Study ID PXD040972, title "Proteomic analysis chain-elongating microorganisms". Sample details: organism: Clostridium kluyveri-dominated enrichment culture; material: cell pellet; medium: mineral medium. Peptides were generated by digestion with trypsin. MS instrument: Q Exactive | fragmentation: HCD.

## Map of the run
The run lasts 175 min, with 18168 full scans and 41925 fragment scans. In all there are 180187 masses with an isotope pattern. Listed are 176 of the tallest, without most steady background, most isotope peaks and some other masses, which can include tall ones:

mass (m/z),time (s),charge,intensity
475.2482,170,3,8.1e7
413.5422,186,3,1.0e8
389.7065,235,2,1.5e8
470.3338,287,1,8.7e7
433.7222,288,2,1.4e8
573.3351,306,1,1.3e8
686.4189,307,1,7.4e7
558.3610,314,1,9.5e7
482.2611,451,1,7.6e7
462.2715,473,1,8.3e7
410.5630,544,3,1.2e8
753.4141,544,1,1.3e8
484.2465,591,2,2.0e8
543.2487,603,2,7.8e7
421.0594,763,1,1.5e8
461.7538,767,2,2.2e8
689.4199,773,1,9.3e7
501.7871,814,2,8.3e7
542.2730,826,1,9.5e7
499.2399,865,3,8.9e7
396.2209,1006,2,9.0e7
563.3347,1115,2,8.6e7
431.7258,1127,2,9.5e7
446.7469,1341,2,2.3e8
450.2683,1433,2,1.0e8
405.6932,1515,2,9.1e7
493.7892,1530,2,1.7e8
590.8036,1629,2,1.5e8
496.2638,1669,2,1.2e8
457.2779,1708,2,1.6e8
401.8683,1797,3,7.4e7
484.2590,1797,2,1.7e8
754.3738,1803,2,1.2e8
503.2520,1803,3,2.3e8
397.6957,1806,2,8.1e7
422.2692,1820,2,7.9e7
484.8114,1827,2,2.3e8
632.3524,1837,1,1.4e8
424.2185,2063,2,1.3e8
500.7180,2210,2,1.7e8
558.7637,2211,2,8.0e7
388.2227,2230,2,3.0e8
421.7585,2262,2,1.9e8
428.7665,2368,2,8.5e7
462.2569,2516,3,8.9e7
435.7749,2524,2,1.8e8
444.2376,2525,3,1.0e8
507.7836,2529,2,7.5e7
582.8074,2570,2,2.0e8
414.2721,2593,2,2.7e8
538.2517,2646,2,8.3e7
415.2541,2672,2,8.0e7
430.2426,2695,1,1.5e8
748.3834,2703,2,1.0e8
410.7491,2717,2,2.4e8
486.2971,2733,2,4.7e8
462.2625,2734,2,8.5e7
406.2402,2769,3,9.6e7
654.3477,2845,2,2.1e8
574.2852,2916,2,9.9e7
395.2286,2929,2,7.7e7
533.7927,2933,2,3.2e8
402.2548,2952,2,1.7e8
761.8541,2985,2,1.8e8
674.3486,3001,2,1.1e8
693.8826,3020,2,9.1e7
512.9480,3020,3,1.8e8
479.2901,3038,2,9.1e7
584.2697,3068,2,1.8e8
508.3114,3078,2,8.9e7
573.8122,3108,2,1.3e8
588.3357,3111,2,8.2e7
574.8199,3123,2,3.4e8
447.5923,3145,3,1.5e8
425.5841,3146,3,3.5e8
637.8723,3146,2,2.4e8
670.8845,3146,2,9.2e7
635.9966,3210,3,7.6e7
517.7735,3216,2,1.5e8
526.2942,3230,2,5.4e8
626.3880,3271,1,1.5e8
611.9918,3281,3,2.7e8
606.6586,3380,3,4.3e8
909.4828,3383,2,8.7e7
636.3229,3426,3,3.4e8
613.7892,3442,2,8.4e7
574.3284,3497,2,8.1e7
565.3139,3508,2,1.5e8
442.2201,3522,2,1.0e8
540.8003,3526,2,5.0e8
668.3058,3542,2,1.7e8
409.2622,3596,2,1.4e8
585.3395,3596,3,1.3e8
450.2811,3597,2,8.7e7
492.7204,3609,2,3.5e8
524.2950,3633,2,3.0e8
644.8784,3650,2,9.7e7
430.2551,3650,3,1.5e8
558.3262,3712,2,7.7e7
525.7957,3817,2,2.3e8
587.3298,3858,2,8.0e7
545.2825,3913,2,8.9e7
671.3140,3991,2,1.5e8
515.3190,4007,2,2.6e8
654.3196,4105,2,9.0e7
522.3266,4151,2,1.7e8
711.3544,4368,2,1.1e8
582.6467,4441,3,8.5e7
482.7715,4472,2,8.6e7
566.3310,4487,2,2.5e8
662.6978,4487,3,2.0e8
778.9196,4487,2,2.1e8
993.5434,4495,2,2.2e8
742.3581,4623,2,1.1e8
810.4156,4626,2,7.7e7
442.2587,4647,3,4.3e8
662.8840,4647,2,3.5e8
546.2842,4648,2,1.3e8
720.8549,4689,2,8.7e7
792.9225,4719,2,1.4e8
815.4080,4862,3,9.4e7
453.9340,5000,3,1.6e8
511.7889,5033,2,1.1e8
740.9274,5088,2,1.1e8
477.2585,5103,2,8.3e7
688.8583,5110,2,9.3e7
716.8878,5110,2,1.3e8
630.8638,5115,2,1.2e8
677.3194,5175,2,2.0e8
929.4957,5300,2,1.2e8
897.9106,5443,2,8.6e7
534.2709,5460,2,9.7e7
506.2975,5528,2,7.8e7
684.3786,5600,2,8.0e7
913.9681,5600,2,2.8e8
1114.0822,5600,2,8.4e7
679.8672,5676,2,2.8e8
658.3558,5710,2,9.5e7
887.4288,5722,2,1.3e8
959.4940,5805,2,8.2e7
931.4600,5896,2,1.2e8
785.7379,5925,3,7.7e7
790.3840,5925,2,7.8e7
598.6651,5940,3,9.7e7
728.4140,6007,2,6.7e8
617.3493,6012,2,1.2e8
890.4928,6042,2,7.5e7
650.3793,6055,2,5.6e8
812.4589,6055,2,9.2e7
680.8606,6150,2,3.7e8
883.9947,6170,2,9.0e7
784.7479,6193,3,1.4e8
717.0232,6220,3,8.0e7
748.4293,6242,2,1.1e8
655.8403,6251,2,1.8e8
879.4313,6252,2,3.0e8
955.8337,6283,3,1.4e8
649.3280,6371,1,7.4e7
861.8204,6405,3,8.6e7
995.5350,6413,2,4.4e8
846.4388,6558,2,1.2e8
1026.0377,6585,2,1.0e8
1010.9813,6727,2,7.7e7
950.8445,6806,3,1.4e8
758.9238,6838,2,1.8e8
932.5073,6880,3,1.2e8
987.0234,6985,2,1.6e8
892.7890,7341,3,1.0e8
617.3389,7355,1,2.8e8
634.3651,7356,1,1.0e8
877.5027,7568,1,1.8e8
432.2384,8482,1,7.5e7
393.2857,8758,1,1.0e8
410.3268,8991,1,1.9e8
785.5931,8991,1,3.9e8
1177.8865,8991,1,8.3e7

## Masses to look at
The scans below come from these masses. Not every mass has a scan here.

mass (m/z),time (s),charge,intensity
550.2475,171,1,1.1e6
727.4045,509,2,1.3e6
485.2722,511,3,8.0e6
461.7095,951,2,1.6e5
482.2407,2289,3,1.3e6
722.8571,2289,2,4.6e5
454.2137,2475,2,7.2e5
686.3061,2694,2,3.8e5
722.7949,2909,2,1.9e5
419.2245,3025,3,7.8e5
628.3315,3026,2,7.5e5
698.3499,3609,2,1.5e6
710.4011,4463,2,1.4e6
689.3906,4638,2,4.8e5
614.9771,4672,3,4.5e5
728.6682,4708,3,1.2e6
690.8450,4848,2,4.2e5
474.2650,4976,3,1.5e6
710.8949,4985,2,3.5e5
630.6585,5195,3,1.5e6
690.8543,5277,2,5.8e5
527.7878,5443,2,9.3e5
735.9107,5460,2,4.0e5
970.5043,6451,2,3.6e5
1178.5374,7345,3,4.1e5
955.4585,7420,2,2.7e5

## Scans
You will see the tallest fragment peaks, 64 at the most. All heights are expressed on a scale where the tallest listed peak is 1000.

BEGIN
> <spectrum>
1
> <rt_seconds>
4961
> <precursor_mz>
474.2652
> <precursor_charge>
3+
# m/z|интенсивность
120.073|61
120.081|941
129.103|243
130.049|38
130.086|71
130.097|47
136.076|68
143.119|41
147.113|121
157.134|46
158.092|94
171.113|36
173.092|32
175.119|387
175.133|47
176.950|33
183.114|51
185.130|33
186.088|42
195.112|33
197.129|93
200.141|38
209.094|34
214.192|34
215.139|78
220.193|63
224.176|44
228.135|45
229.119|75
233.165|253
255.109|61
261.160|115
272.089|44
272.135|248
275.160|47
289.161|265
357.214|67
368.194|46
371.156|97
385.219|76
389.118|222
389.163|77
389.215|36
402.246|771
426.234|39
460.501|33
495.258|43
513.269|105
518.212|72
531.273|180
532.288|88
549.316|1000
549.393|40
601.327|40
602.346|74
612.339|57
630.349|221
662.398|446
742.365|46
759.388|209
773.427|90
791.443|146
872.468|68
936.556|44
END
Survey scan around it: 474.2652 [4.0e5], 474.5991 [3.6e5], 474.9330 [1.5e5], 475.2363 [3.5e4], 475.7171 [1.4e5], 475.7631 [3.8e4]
Best match: KLN(deam)SSVELFLNR - 98%
Fragment assignments:
175.119,y1
289.161,y2
402.246,y3
549.316,y4
275.160,y4++
662.398,y5
791.443,y6
357.214,b3
531.273,b5
630.349,b6
759.388,b7
872.468,b8
158.092,y1-NH3
272.135,y2-NH3
385.219,y3-NH3
532.288,y4-NH3
773.427,y6-H2O
224.176,b2-H2O
426.234,b4-H2O
513.269,b5-H2O
612.339,b6-H2O
742.365,b7-NH3
214.192,a2
200.141,LN-CO internal
228.135,LN internal
229.119,LN(deam) internal
233.165,LF-CO internal
261.160,LF internal
120.081,Imm-F

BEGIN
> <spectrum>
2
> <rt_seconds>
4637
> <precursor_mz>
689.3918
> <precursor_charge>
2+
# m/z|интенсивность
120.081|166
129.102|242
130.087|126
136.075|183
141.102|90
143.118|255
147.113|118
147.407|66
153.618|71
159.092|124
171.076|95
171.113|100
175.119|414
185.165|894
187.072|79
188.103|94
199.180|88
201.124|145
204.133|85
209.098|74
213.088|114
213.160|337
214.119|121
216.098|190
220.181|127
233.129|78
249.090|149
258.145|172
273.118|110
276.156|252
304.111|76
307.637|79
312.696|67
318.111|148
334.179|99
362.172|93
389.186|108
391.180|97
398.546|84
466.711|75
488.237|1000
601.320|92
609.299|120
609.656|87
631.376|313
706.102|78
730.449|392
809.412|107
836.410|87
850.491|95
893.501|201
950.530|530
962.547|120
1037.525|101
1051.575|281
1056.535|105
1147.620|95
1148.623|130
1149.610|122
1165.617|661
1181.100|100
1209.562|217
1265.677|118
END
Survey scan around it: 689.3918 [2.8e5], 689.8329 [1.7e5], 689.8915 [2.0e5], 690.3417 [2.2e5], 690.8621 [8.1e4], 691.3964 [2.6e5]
Best match: IVNTGYVTIIER - 99%
Fragment assignments:
175.119,y1
631.376,y5
730.449,y6
893.501,y7
950.530,y8
1051.575,y9
1165.617,y10
213.160,b2
1147.620,y10-H2O
185.165,a2
273.118,NTG internal
136.075,Imm-Y
1148.623,y10-H2O isotope

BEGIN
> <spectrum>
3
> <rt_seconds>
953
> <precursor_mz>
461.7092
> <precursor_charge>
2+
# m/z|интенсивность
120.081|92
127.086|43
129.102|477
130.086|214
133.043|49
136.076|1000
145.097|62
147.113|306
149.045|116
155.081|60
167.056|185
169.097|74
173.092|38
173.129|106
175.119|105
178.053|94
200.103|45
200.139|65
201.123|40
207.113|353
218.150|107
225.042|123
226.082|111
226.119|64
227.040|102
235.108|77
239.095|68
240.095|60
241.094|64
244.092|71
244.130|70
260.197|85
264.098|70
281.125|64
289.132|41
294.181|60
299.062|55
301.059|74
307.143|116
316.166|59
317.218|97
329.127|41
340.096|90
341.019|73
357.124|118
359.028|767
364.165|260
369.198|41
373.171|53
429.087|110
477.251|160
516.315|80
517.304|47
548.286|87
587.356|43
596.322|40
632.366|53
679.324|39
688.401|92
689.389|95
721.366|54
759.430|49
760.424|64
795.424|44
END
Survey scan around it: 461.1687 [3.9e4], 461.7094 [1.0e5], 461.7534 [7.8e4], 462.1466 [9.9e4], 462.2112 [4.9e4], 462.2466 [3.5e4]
Best match: ENMAIGC(cam)K - 99%
Fragment assignments:
147.113,y1
307.143,y2
364.165,y3
477.251,y4
548.286,y5
679.324,y6
244.092,b2
129.102,y1-H2O
130.086,y1-NH3
289.132,y2-H2O
226.082,b2-H2O
357.124,b3-H2O
133.043,Imm-C(cam)

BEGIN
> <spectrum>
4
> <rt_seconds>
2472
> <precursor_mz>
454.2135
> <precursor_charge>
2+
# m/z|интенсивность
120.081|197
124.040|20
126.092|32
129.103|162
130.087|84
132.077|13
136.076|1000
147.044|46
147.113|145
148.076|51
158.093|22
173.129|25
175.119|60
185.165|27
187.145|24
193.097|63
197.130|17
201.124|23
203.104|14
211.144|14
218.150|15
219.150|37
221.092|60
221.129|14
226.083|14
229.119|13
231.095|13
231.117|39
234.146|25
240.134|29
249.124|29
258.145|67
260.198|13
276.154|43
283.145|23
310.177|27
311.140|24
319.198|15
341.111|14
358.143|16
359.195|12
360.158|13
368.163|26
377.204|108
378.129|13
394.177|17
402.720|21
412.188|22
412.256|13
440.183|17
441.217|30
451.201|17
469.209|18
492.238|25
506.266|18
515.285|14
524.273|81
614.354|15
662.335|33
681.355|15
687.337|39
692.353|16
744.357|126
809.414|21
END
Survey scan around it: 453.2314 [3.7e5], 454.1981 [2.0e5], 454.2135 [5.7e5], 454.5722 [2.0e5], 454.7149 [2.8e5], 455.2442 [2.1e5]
Best match: YGYFTEK - 99%
Fragment assignments:
147.113,y1
276.154,y2
377.204,y3
524.273,y4
687.337,y5
744.357,y6
221.092,b2
129.103,y1-H2O
130.087,y1-NH3
258.145,y2-H2O
359.195,y3-H2O
506.266,y4-H2O
193.097,a2
221.129,FT-CO internal
249.124,FT internal
283.145,YF-CO internal
311.140,YF internal
368.163,GYF internal
394.177,YFT-H2O internal
412.188,YFT internal
469.209,GYFT internal
120.081,Imm-F
136.076,Imm-Y

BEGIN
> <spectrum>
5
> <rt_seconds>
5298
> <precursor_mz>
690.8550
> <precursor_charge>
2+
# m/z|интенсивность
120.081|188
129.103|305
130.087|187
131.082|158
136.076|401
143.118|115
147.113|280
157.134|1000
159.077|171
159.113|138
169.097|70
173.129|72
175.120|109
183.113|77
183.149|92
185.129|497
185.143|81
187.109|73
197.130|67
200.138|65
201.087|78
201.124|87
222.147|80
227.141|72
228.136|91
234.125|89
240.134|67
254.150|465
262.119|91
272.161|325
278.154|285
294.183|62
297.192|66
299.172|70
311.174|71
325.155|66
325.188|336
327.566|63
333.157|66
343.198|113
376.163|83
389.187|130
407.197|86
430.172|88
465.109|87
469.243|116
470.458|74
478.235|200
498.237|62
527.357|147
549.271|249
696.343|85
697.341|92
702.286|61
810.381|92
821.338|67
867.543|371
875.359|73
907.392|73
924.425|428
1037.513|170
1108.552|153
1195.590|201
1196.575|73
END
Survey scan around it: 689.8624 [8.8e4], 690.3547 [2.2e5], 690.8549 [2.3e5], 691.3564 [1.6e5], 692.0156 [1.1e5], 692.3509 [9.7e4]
Best match: ALSAINNFAAEMK with an M+1 precursor - 99%
Fragment assignments:
147.113,y1
278.154,y2
407.197,y3
478.235,y4
549.271,y5
696.343,y6
810.381,y7
924.425,y8
1037.513,y9
1108.552,y10
1195.590,y11
185.129,b2
272.161,b3
343.198,b4
129.103,y1-H2O
130.087,y1-NH3
389.187,y3-H2O
907.392,y8-NH3
254.150,b3-H2O
325.188,b4-H2O
157.134,a2
131.082,SA-CO internal
159.077,SA internal
173.129,LS-CO internal
183.113,LS-H2O internal
201.087,AE internal
201.124,LS internal
228.136,IN internal
234.125,NF-CO internal
262.119,NF internal
299.172,AIN internal
333.157,NFA internal
376.163,NNF internal
120.081,Imm-F
697.341,y6 isotope

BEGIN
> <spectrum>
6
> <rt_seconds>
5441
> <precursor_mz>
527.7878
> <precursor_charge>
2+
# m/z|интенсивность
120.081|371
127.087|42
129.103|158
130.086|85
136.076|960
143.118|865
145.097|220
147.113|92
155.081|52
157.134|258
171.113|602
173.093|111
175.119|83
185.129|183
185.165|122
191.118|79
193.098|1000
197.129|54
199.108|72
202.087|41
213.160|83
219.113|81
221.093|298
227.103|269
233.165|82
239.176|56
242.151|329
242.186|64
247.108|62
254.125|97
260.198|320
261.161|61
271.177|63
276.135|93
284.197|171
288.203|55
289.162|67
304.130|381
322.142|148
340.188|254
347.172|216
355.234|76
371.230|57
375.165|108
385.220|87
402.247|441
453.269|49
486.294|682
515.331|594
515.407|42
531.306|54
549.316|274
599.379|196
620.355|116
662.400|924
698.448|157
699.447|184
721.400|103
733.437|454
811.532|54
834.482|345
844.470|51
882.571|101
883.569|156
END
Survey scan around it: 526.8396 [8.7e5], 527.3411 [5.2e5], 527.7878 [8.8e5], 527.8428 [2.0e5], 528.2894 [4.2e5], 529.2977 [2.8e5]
Best match: GYTAFLNRI - 99%
Fragment assignments:
288.203,y2
402.247,y3
515.331,y4
662.400,y5
733.437,y6
834.482,y7
221.093,b2
322.142,b3
271.177,y2-NH3
385.220,y3-NH3
304.130,b3-H2O
375.165,b4-H2O
193.098,a2
145.097,TA-CO internal
155.081,TA-H2O internal
173.093,TA internal
191.118,AF-CO internal
219.113,AF internal
233.165,FL-CO internal
261.161,FL internal
531.306,FLNR internal
120.081,Imm-F
136.076,Imm-Y
Probable second peptide in the scan: AVALVLPELK [z=2] - y1 147.113, b2 171.113, b3 242.151, y2 260.198, b4 355.234, y4 486.294, y5 599.379, y6 698.448, y7 811.532, y8 882.571

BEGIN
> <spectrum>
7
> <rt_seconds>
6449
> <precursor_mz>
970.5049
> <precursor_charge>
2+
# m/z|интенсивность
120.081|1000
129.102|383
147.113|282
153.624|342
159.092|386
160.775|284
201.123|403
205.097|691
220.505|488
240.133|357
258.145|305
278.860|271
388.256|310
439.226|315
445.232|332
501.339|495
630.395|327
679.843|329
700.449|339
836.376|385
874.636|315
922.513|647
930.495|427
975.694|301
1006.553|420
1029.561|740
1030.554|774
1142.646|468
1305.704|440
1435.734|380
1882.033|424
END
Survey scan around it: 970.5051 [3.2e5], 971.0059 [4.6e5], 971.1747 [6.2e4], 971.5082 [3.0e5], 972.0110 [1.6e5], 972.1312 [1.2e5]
Best match: FGVTTEYLVNADELQIK - 99%
Fragment assignments:
147.113,y1
388.256,y3
501.339,y4
930.495,y8
1029.561,y9
1142.646,y10
1305.704,y11
205.097,b2
129.102,y1-H2O
240.133,GVT-H2O internal
258.145,GVT internal
120.081,Imm-F

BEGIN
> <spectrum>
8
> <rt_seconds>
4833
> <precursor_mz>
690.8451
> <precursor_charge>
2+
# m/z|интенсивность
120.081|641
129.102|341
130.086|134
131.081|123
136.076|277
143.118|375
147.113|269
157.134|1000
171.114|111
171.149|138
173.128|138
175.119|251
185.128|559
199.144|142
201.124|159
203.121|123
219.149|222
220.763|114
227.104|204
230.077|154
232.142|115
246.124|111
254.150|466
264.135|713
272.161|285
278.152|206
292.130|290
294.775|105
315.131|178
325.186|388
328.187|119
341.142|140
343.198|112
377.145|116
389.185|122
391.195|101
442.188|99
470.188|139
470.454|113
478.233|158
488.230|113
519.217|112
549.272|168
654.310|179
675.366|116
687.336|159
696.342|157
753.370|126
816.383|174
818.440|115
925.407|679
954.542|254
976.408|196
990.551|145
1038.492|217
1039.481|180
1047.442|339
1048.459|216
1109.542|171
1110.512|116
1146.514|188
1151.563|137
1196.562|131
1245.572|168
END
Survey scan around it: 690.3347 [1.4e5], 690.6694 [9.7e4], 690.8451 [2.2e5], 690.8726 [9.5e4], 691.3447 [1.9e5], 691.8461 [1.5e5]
Best match: ALSAINN(deam)FAAEMK - 55%; else ALSAIN(deam)NFAAEMK - 40%
The doubt is over which residue is modified.
Fragment assignments, assuming the first:
147.113,y1
278.152,y2
478.233,y4
549.272,y5
696.342,y6
925.407,y8
1038.492,y9
1109.542,y10
1196.562,y11
185.128,b2
272.161,b3
343.198,b4
129.102,y1-H2O
130.086,y1-NH3
389.185,y3-H2O
254.150,b3-H2O
325.186,b4-H2O
157.134,a2
173.128,LS-CO internal
201.124,LS internal
230.077,NN(deam) internal
377.145,NN(deam)F internal
120.081,Imm-F

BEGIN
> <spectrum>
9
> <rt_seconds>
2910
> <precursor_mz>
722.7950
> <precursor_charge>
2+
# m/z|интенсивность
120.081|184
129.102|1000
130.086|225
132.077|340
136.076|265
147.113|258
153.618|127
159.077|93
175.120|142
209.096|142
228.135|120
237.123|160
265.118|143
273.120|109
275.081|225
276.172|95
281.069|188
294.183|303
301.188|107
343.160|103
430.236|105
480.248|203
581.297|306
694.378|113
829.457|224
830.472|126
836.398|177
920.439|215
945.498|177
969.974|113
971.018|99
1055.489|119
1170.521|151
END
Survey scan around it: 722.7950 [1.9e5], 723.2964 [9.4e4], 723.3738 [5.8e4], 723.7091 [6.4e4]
Best match: NC(cam)DSNC(cam)ITGEFK - 99%
Fragment assignments:
147.113,y1
294.183,y2
480.248,y4
581.297,y5
694.378,y6
1055.489,y9
1170.521,y10
275.081,b2
129.102,y1-H2O
130.086,y1-NH3
276.172,y2-H2O
836.398,y7-H2O
120.081,Imm-F

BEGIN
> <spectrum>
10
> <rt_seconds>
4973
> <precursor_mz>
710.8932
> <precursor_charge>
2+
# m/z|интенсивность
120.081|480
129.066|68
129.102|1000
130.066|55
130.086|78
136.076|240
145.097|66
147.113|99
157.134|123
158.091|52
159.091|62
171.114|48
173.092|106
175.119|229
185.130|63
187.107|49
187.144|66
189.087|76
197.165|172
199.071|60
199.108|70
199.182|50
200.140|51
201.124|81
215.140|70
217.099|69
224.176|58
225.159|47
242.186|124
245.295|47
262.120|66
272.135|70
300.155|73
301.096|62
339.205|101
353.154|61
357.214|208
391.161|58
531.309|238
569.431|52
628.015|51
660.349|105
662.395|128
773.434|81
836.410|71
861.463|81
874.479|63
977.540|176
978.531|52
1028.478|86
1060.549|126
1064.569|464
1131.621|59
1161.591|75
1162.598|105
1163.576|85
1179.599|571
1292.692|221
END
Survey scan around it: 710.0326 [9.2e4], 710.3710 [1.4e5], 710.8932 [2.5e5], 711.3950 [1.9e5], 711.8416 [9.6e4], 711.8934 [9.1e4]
The same neutral mass as scan 1, in a different charge state and at about the same time. Recurring here: scan 1's b3, y1 and y5.
Best match: KLN(deam)SSVELFLNR - 99%
Fragment assignments:
175.119,y1
662.395,y5
977.540,y8
1064.569,y9
1179.599,y10
1292.692,y11
242.186,b2
357.214,b3
158.091,y1-NH3
272.135,y2-NH3
773.434,y6-H2O
1161.591,y10-H2O
224.176,b2-H2O
225.159,b2-NH3
339.205,b3-H2O
187.107,SV internal
120.081,Imm-F
1162.598,y10-H2O isotope

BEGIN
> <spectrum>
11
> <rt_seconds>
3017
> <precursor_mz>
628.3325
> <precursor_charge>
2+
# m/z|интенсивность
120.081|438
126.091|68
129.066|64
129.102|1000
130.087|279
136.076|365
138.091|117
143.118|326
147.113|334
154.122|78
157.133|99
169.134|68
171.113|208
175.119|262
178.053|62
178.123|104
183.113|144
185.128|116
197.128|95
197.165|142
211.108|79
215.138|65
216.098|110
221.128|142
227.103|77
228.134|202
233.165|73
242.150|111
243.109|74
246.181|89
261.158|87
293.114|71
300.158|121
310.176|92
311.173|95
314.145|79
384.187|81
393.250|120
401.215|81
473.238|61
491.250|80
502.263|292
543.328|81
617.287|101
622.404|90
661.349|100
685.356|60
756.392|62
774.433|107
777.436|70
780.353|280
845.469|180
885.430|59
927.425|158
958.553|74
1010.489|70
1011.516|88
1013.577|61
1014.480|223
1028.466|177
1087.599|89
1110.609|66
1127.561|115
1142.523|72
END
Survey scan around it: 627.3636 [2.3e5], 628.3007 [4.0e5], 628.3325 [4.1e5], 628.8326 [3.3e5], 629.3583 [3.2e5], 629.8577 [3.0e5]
Best match: KIEEAYEFVK - 99%
Fragment assignments:
147.113,y1
246.181,y2
393.250,y3
685.356,y5
756.392,y6
885.430,y7
1014.480,y8
1127.561,y9
1010.489,b8
129.102,y1-H2O
130.087,y1-NH3
120.081,Imm-F
136.076,Imm-Y

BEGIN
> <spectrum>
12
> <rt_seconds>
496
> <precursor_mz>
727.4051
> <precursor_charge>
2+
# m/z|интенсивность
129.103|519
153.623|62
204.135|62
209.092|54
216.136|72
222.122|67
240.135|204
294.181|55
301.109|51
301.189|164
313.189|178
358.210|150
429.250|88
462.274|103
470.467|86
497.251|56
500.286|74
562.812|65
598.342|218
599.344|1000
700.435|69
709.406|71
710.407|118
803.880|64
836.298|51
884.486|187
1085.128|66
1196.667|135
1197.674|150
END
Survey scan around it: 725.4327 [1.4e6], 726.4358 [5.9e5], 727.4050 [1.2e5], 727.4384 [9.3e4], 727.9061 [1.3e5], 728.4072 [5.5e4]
Best match: EKPSKGQ(deam)VVAAGPGK - 90%
Fragment assignments:
204.135,y2
301.189,y3
358.210,y4
429.250,y5
500.286,y6
884.486,y10
1196.667,y13
129.103,y1-H2O
240.135,b2-H2O
216.136,SK internal
313.189,KPS internal
1197.674,y13 isotope

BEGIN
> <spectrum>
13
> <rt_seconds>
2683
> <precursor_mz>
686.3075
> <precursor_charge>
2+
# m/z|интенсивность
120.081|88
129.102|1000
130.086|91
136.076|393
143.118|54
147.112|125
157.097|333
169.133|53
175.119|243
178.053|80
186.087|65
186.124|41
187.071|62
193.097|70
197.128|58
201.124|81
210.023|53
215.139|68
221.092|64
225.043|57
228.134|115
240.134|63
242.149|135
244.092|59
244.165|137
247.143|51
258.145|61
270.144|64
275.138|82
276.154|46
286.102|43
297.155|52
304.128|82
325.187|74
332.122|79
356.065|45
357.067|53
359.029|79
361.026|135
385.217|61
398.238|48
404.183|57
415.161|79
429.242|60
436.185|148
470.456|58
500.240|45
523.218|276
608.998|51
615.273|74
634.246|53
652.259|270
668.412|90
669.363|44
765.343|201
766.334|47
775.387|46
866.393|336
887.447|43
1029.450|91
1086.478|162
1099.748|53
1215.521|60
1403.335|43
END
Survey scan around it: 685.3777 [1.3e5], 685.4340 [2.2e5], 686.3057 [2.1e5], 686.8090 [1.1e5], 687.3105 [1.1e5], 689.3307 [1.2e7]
Best match: GVEGYTIESC(cam)EK - 99%
Fragment assignments:
147.112,y1
276.154,y2
436.185,y3
523.218,y4
652.259,y5
765.343,y6
866.393,y7
1029.450,y8
1086.478,y9
1215.521,y10
157.097,b2
130.086,y1-NH3
634.246,y5-H2O
129.102,a2
258.145,a3
187.071,EG internal
193.097,GY-CO internal
197.128,TI-H2O internal
215.139,TI internal
221.092,GY internal
136.076,Imm-Y

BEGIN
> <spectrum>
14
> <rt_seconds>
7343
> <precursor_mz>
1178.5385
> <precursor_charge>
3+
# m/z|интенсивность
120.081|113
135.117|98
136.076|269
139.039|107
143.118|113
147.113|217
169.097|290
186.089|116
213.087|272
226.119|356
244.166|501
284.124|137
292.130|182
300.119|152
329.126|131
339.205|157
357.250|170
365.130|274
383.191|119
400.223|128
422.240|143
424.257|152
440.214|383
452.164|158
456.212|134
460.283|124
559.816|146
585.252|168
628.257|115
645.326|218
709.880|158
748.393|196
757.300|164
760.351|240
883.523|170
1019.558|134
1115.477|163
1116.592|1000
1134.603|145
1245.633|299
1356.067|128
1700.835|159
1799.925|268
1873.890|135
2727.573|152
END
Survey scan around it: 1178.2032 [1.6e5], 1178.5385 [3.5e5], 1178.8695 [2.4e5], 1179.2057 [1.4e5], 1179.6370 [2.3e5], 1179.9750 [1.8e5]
Best match: YQC(cam)SVC(cam)GFIYDPAVGDPDSGVEPGTLFEDLPK with an M+1 precursor - 90%
Fragment assignments:
147.113,y1
244.166,y2
357.250,y3
748.393,y6
1019.558,y9
1116.592,y10
1245.633,y11
1700.835,y16
292.130,b2
452.164,b3
1115.477,b9
422.240,y7-H2O++
169.097,PA internal
213.087,DP internal
284.124,DPA internal
300.119,PDS internal
365.130,C(cam)GF internal
383.191,DPAV internal
440.214,PAVGD internal
456.212,PDSGV internal
585.252,PDSGVE internal
645.326,PGTLFE internal
120.081,Imm-F
136.076,Imm-Y

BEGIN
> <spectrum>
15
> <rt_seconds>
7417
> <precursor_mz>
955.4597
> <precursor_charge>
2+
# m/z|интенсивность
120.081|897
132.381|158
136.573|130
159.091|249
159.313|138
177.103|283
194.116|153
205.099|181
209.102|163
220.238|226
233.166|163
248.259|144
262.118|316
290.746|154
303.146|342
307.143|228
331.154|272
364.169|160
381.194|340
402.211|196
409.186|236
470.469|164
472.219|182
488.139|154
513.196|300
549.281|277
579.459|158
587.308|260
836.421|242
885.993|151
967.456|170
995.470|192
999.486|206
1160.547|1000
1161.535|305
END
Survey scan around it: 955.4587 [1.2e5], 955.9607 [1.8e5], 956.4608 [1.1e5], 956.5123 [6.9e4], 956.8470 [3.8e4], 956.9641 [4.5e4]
Best match: GFGFIEVPGENDVFVHF - 90%
Fragment assignments:
303.146,y2
402.211,y3
549.281,y4
1160.547,y10
205.099,b2
262.118,b3
409.186,b4
177.103,a2
381.194,a4
513.196,PGEND internal
120.081,Imm-F

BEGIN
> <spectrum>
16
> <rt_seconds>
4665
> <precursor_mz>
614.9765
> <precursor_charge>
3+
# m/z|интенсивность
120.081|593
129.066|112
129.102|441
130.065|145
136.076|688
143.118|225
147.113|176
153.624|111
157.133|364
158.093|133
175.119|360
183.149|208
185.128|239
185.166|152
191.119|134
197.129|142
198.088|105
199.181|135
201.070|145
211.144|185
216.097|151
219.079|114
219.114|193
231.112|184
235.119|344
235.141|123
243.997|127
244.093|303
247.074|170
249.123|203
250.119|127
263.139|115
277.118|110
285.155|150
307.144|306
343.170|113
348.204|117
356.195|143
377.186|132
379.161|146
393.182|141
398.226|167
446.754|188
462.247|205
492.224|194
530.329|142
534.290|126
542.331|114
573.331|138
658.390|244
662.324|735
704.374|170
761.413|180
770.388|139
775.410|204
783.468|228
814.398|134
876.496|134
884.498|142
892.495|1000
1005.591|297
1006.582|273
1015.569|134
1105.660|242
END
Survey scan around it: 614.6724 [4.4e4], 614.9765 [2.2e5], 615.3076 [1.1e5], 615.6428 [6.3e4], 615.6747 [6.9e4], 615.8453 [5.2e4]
Best match: MDNTNYVLPHQLIER - 99%
Fragment assignments:
175.119,y1
530.329,y4
658.390,y5
398.226,y6++
892.495,y7
446.754,y7++
1005.591,y8
247.074,b2
770.388,b13++
158.093,y1-NH3
219.079,a2
348.204,LPH internal
379.161,TNY internal
136.076,Imm-Y

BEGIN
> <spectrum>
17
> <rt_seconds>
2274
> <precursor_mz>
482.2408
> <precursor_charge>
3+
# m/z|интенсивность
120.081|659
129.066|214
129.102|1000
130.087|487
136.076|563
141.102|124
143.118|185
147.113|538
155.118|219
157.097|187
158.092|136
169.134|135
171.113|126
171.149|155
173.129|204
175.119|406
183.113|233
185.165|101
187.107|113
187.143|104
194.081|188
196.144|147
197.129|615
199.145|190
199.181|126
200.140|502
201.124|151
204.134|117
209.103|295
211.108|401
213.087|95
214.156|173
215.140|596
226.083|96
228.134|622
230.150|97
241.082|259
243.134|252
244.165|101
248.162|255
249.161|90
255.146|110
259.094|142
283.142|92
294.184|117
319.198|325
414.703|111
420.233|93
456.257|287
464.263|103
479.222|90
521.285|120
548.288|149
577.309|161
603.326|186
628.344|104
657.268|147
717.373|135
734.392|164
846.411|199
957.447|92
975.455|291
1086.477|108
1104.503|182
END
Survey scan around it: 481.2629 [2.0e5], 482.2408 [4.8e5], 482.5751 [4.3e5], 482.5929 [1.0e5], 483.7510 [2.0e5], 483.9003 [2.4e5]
Best match: VQIEEENFHATK - 99%
Fragment assignments:
147.113,y1
248.162,y2
319.198,y3
456.257,y4
603.326,y5
717.373,y6
846.411,y7
975.455,y8
1104.503,y9
228.134,b2
129.102,y1-H2O
130.087,y1-NH3
230.150,y2-H2O
414.703,y7-H2O++
957.447,y8-H2O
479.222,y8-H2O++
1086.477,y9-H2O
211.108,b2-NH3
200.140,a2
120.081,Imm-F

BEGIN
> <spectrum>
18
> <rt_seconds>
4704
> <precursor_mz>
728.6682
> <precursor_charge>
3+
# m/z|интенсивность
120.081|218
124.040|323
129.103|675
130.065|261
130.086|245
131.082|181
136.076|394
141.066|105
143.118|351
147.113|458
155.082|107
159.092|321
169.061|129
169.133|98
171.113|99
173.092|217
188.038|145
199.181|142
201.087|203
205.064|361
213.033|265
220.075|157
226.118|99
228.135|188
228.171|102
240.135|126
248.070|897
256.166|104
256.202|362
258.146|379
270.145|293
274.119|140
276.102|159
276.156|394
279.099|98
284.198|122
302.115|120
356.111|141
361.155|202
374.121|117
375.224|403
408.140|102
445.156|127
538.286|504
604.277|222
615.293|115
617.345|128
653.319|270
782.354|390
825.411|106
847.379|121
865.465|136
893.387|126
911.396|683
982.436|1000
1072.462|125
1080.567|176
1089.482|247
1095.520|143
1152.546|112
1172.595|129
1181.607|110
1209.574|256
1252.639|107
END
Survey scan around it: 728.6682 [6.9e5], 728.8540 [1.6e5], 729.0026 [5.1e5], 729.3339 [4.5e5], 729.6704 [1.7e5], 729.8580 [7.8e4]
Best match: SC(cam)IKDWGQGGLAEEDYVEK - 99%
Fragment assignments:
147.113,y1
276.156,y2
375.224,y3
538.286,y4
653.319,y5
782.354,y6
911.396,y7
982.436,y8
1095.520,y9
1152.546,y10
1209.574,y11
248.070,b2
361.155,b3
604.277,b5
847.379,b7
1089.482,b10
129.103,y1-H2O
130.086,y1-NH3
258.146,y2-H2O
893.387,y7-H2O
1072.462,b10-NH3
220.075,a2
143.118,GL-CO internal
171.113,GL internal
173.092,AE-CO internal
201.087,AE internal
228.135,GGL internal
274.119,DW-CO internal
279.099,DY internal
302.115,DW internal
356.111,EED-H2O internal
374.121,EED internal
408.140,EDY internal
445.156,AEED internal
136.076,Imm-Y
159.092,Imm-W

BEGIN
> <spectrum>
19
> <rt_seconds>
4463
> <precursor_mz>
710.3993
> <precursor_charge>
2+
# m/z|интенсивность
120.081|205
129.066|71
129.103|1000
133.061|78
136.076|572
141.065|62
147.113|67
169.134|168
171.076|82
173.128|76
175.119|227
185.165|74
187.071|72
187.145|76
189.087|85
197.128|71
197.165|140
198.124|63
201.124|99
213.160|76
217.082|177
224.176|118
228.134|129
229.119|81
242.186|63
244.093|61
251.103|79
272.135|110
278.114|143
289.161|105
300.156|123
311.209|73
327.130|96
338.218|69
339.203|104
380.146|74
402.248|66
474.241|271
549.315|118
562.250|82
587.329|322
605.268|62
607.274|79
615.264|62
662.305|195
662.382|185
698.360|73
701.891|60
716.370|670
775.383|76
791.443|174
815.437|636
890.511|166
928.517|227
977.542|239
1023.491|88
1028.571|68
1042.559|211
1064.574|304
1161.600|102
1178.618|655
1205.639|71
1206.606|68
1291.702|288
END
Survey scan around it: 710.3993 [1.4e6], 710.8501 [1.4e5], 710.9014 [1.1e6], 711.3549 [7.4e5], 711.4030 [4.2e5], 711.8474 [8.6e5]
Relative to scan 10, the neutral mass is about 0.99 Da lighter. The peaks in common include that scan's b2, y1, y8 and y9. Moved by the same mass: scan 10's y10 to 1178.618, y11 to 1291.702.
Best match: KLNSSVELFLNR - 99%
Fragment assignments:
175.119,y1
289.161,y2
402.248,y3
549.315,y4
791.443,y6
890.511,y7
977.542,y8
1064.574,y9
1178.618,y10
1291.702,y11
242.186,b2
272.135,y2-NH3
1161.600,y10-NH3
224.176,b2-H2O
338.218,b3-H2O
339.203,b3-NH3
701.891,precursor-NH3++
120.081,Imm-F
Probable second peptide in the scan: TDYNLVELGGANR [z=2] - b2 217.082, b3 380.146, y5 474.241, y6 587.329, b5 607.274, y7 716.370, y8 815.437, y9 928.517, y10 1042.559

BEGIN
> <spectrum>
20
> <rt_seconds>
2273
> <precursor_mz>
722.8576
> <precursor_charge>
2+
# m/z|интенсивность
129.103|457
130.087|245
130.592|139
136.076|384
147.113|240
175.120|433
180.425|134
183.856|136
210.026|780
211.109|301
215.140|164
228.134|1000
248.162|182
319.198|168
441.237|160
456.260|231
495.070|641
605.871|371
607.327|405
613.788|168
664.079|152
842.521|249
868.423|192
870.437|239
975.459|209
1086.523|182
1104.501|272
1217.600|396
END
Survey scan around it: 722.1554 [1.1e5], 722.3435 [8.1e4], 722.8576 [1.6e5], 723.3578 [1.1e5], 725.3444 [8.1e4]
The same neutral mass as scan 17, in a different charge state and at about the same time. Recurring here: that scan's b2, y1, y2, y3, y4, y8 and y9.
Best match: VQIEEENFHATK - 99%
Fragment assignments:
147.113,y1
248.162,y2
319.198,y3
456.260,y4
975.459,y8
1104.501,y9
1217.600,y10
228.134,b2
129.103,y1-H2O
130.087,y1-NH3
211.109,b2-NH3

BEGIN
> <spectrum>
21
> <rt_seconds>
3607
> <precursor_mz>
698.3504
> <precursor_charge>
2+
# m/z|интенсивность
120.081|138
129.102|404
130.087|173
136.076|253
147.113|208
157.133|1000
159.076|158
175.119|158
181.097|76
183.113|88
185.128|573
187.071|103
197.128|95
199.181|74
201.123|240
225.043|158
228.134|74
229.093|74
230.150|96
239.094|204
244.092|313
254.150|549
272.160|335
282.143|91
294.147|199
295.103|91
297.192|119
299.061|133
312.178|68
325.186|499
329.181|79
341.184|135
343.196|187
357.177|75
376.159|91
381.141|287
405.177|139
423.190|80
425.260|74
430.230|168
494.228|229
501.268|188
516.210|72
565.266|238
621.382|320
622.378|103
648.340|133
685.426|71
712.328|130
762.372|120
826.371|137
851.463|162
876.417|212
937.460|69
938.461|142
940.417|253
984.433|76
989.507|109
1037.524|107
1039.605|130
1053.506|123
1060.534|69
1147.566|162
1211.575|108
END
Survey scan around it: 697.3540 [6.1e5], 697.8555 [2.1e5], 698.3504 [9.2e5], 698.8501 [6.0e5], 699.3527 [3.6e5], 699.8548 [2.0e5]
Best match: ALSAINNFAAEM(ox)K - 99%
Fragment assignments:
147.113,y1
294.147,y2
423.190,y3
494.228,y4
565.266,y5
712.328,y6
826.371,y7
940.417,y8
1053.506,y9
1211.575,y11
185.128,b2
272.160,b3
343.196,b4
129.102,y1-H2O
130.087,y1-NH3
230.150,y2-CH4SO
405.177,y3-H2O
430.230,y4-CH4SO
501.268,y5-CH4SO
762.372,y7-CH4SO
876.417,y8-CH4SO
989.507,y9-CH4SO
1060.534,y10-CH4SO
1147.566,y11-CH4SO
254.150,b3-H2O
325.186,b4-H2O
157.133,a2
159.076,SA internal
183.113,LS-H2O internal
201.123,LS internal
228.134,IN internal
229.093,NN internal
376.159,NNF internal
120.081,Imm-F

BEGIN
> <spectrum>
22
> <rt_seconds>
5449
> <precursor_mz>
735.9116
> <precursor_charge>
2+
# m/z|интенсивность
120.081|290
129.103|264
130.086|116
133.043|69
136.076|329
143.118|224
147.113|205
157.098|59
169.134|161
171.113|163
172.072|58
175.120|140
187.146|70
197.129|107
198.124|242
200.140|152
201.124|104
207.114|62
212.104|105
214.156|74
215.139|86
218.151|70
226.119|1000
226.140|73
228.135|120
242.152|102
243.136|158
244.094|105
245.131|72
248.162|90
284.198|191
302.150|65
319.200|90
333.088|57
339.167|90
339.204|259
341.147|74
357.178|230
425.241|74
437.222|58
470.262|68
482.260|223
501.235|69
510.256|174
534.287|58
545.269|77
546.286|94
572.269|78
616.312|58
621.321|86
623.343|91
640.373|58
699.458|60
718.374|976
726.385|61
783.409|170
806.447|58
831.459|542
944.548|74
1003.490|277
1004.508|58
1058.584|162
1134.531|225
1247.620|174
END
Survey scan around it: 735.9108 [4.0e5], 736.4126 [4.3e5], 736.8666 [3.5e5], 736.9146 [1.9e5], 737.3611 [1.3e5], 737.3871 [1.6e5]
Best match: no confident match

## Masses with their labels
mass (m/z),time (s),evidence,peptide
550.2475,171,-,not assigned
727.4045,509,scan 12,EKPSKGQ(deam)VVAAGPGK
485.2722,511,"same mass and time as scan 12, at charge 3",EKPSKGQ(deam)VVAAGPGK
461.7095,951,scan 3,ENMAIGC(cam)K
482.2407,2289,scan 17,VQIEEENFHATK
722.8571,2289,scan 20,VQIEEENFHATK
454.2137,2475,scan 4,YGYFTEK
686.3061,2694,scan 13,GVEGYTIESC(cam)EK
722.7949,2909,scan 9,NC(cam)DSNC(cam)ITGEFK
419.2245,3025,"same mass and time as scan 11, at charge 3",KIEEAYEFVK
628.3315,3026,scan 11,KIEEAYEFVK
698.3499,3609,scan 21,ALSAINNFAAEM(ox)K
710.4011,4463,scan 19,KLNSSVELFLNR
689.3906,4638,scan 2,IVNTGYVTIIER
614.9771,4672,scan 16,MDNTNYVLPHQLIER
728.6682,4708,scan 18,SC(cam)IKDWGQGGLAEEDYVEK
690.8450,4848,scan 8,ALSAINN(deam)FAAEMK (site uncertain)
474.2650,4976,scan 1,KLN(deam)SSVELFLNR
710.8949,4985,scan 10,KLN(deam)SSVELFLNR
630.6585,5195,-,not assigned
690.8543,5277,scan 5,ALSAINNFAAEMK with an M+1 precursor
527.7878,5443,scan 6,GYTAFLNRI
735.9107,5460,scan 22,not assigned
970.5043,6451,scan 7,FGVTTEYLVNADELQIK
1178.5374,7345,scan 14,YQC(cam)SVC(cam)GFIYDPAVGDPDSGVEPGTLFEDLPK with an M+1 precursor
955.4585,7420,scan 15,GFGFIEVPGENDVFVHF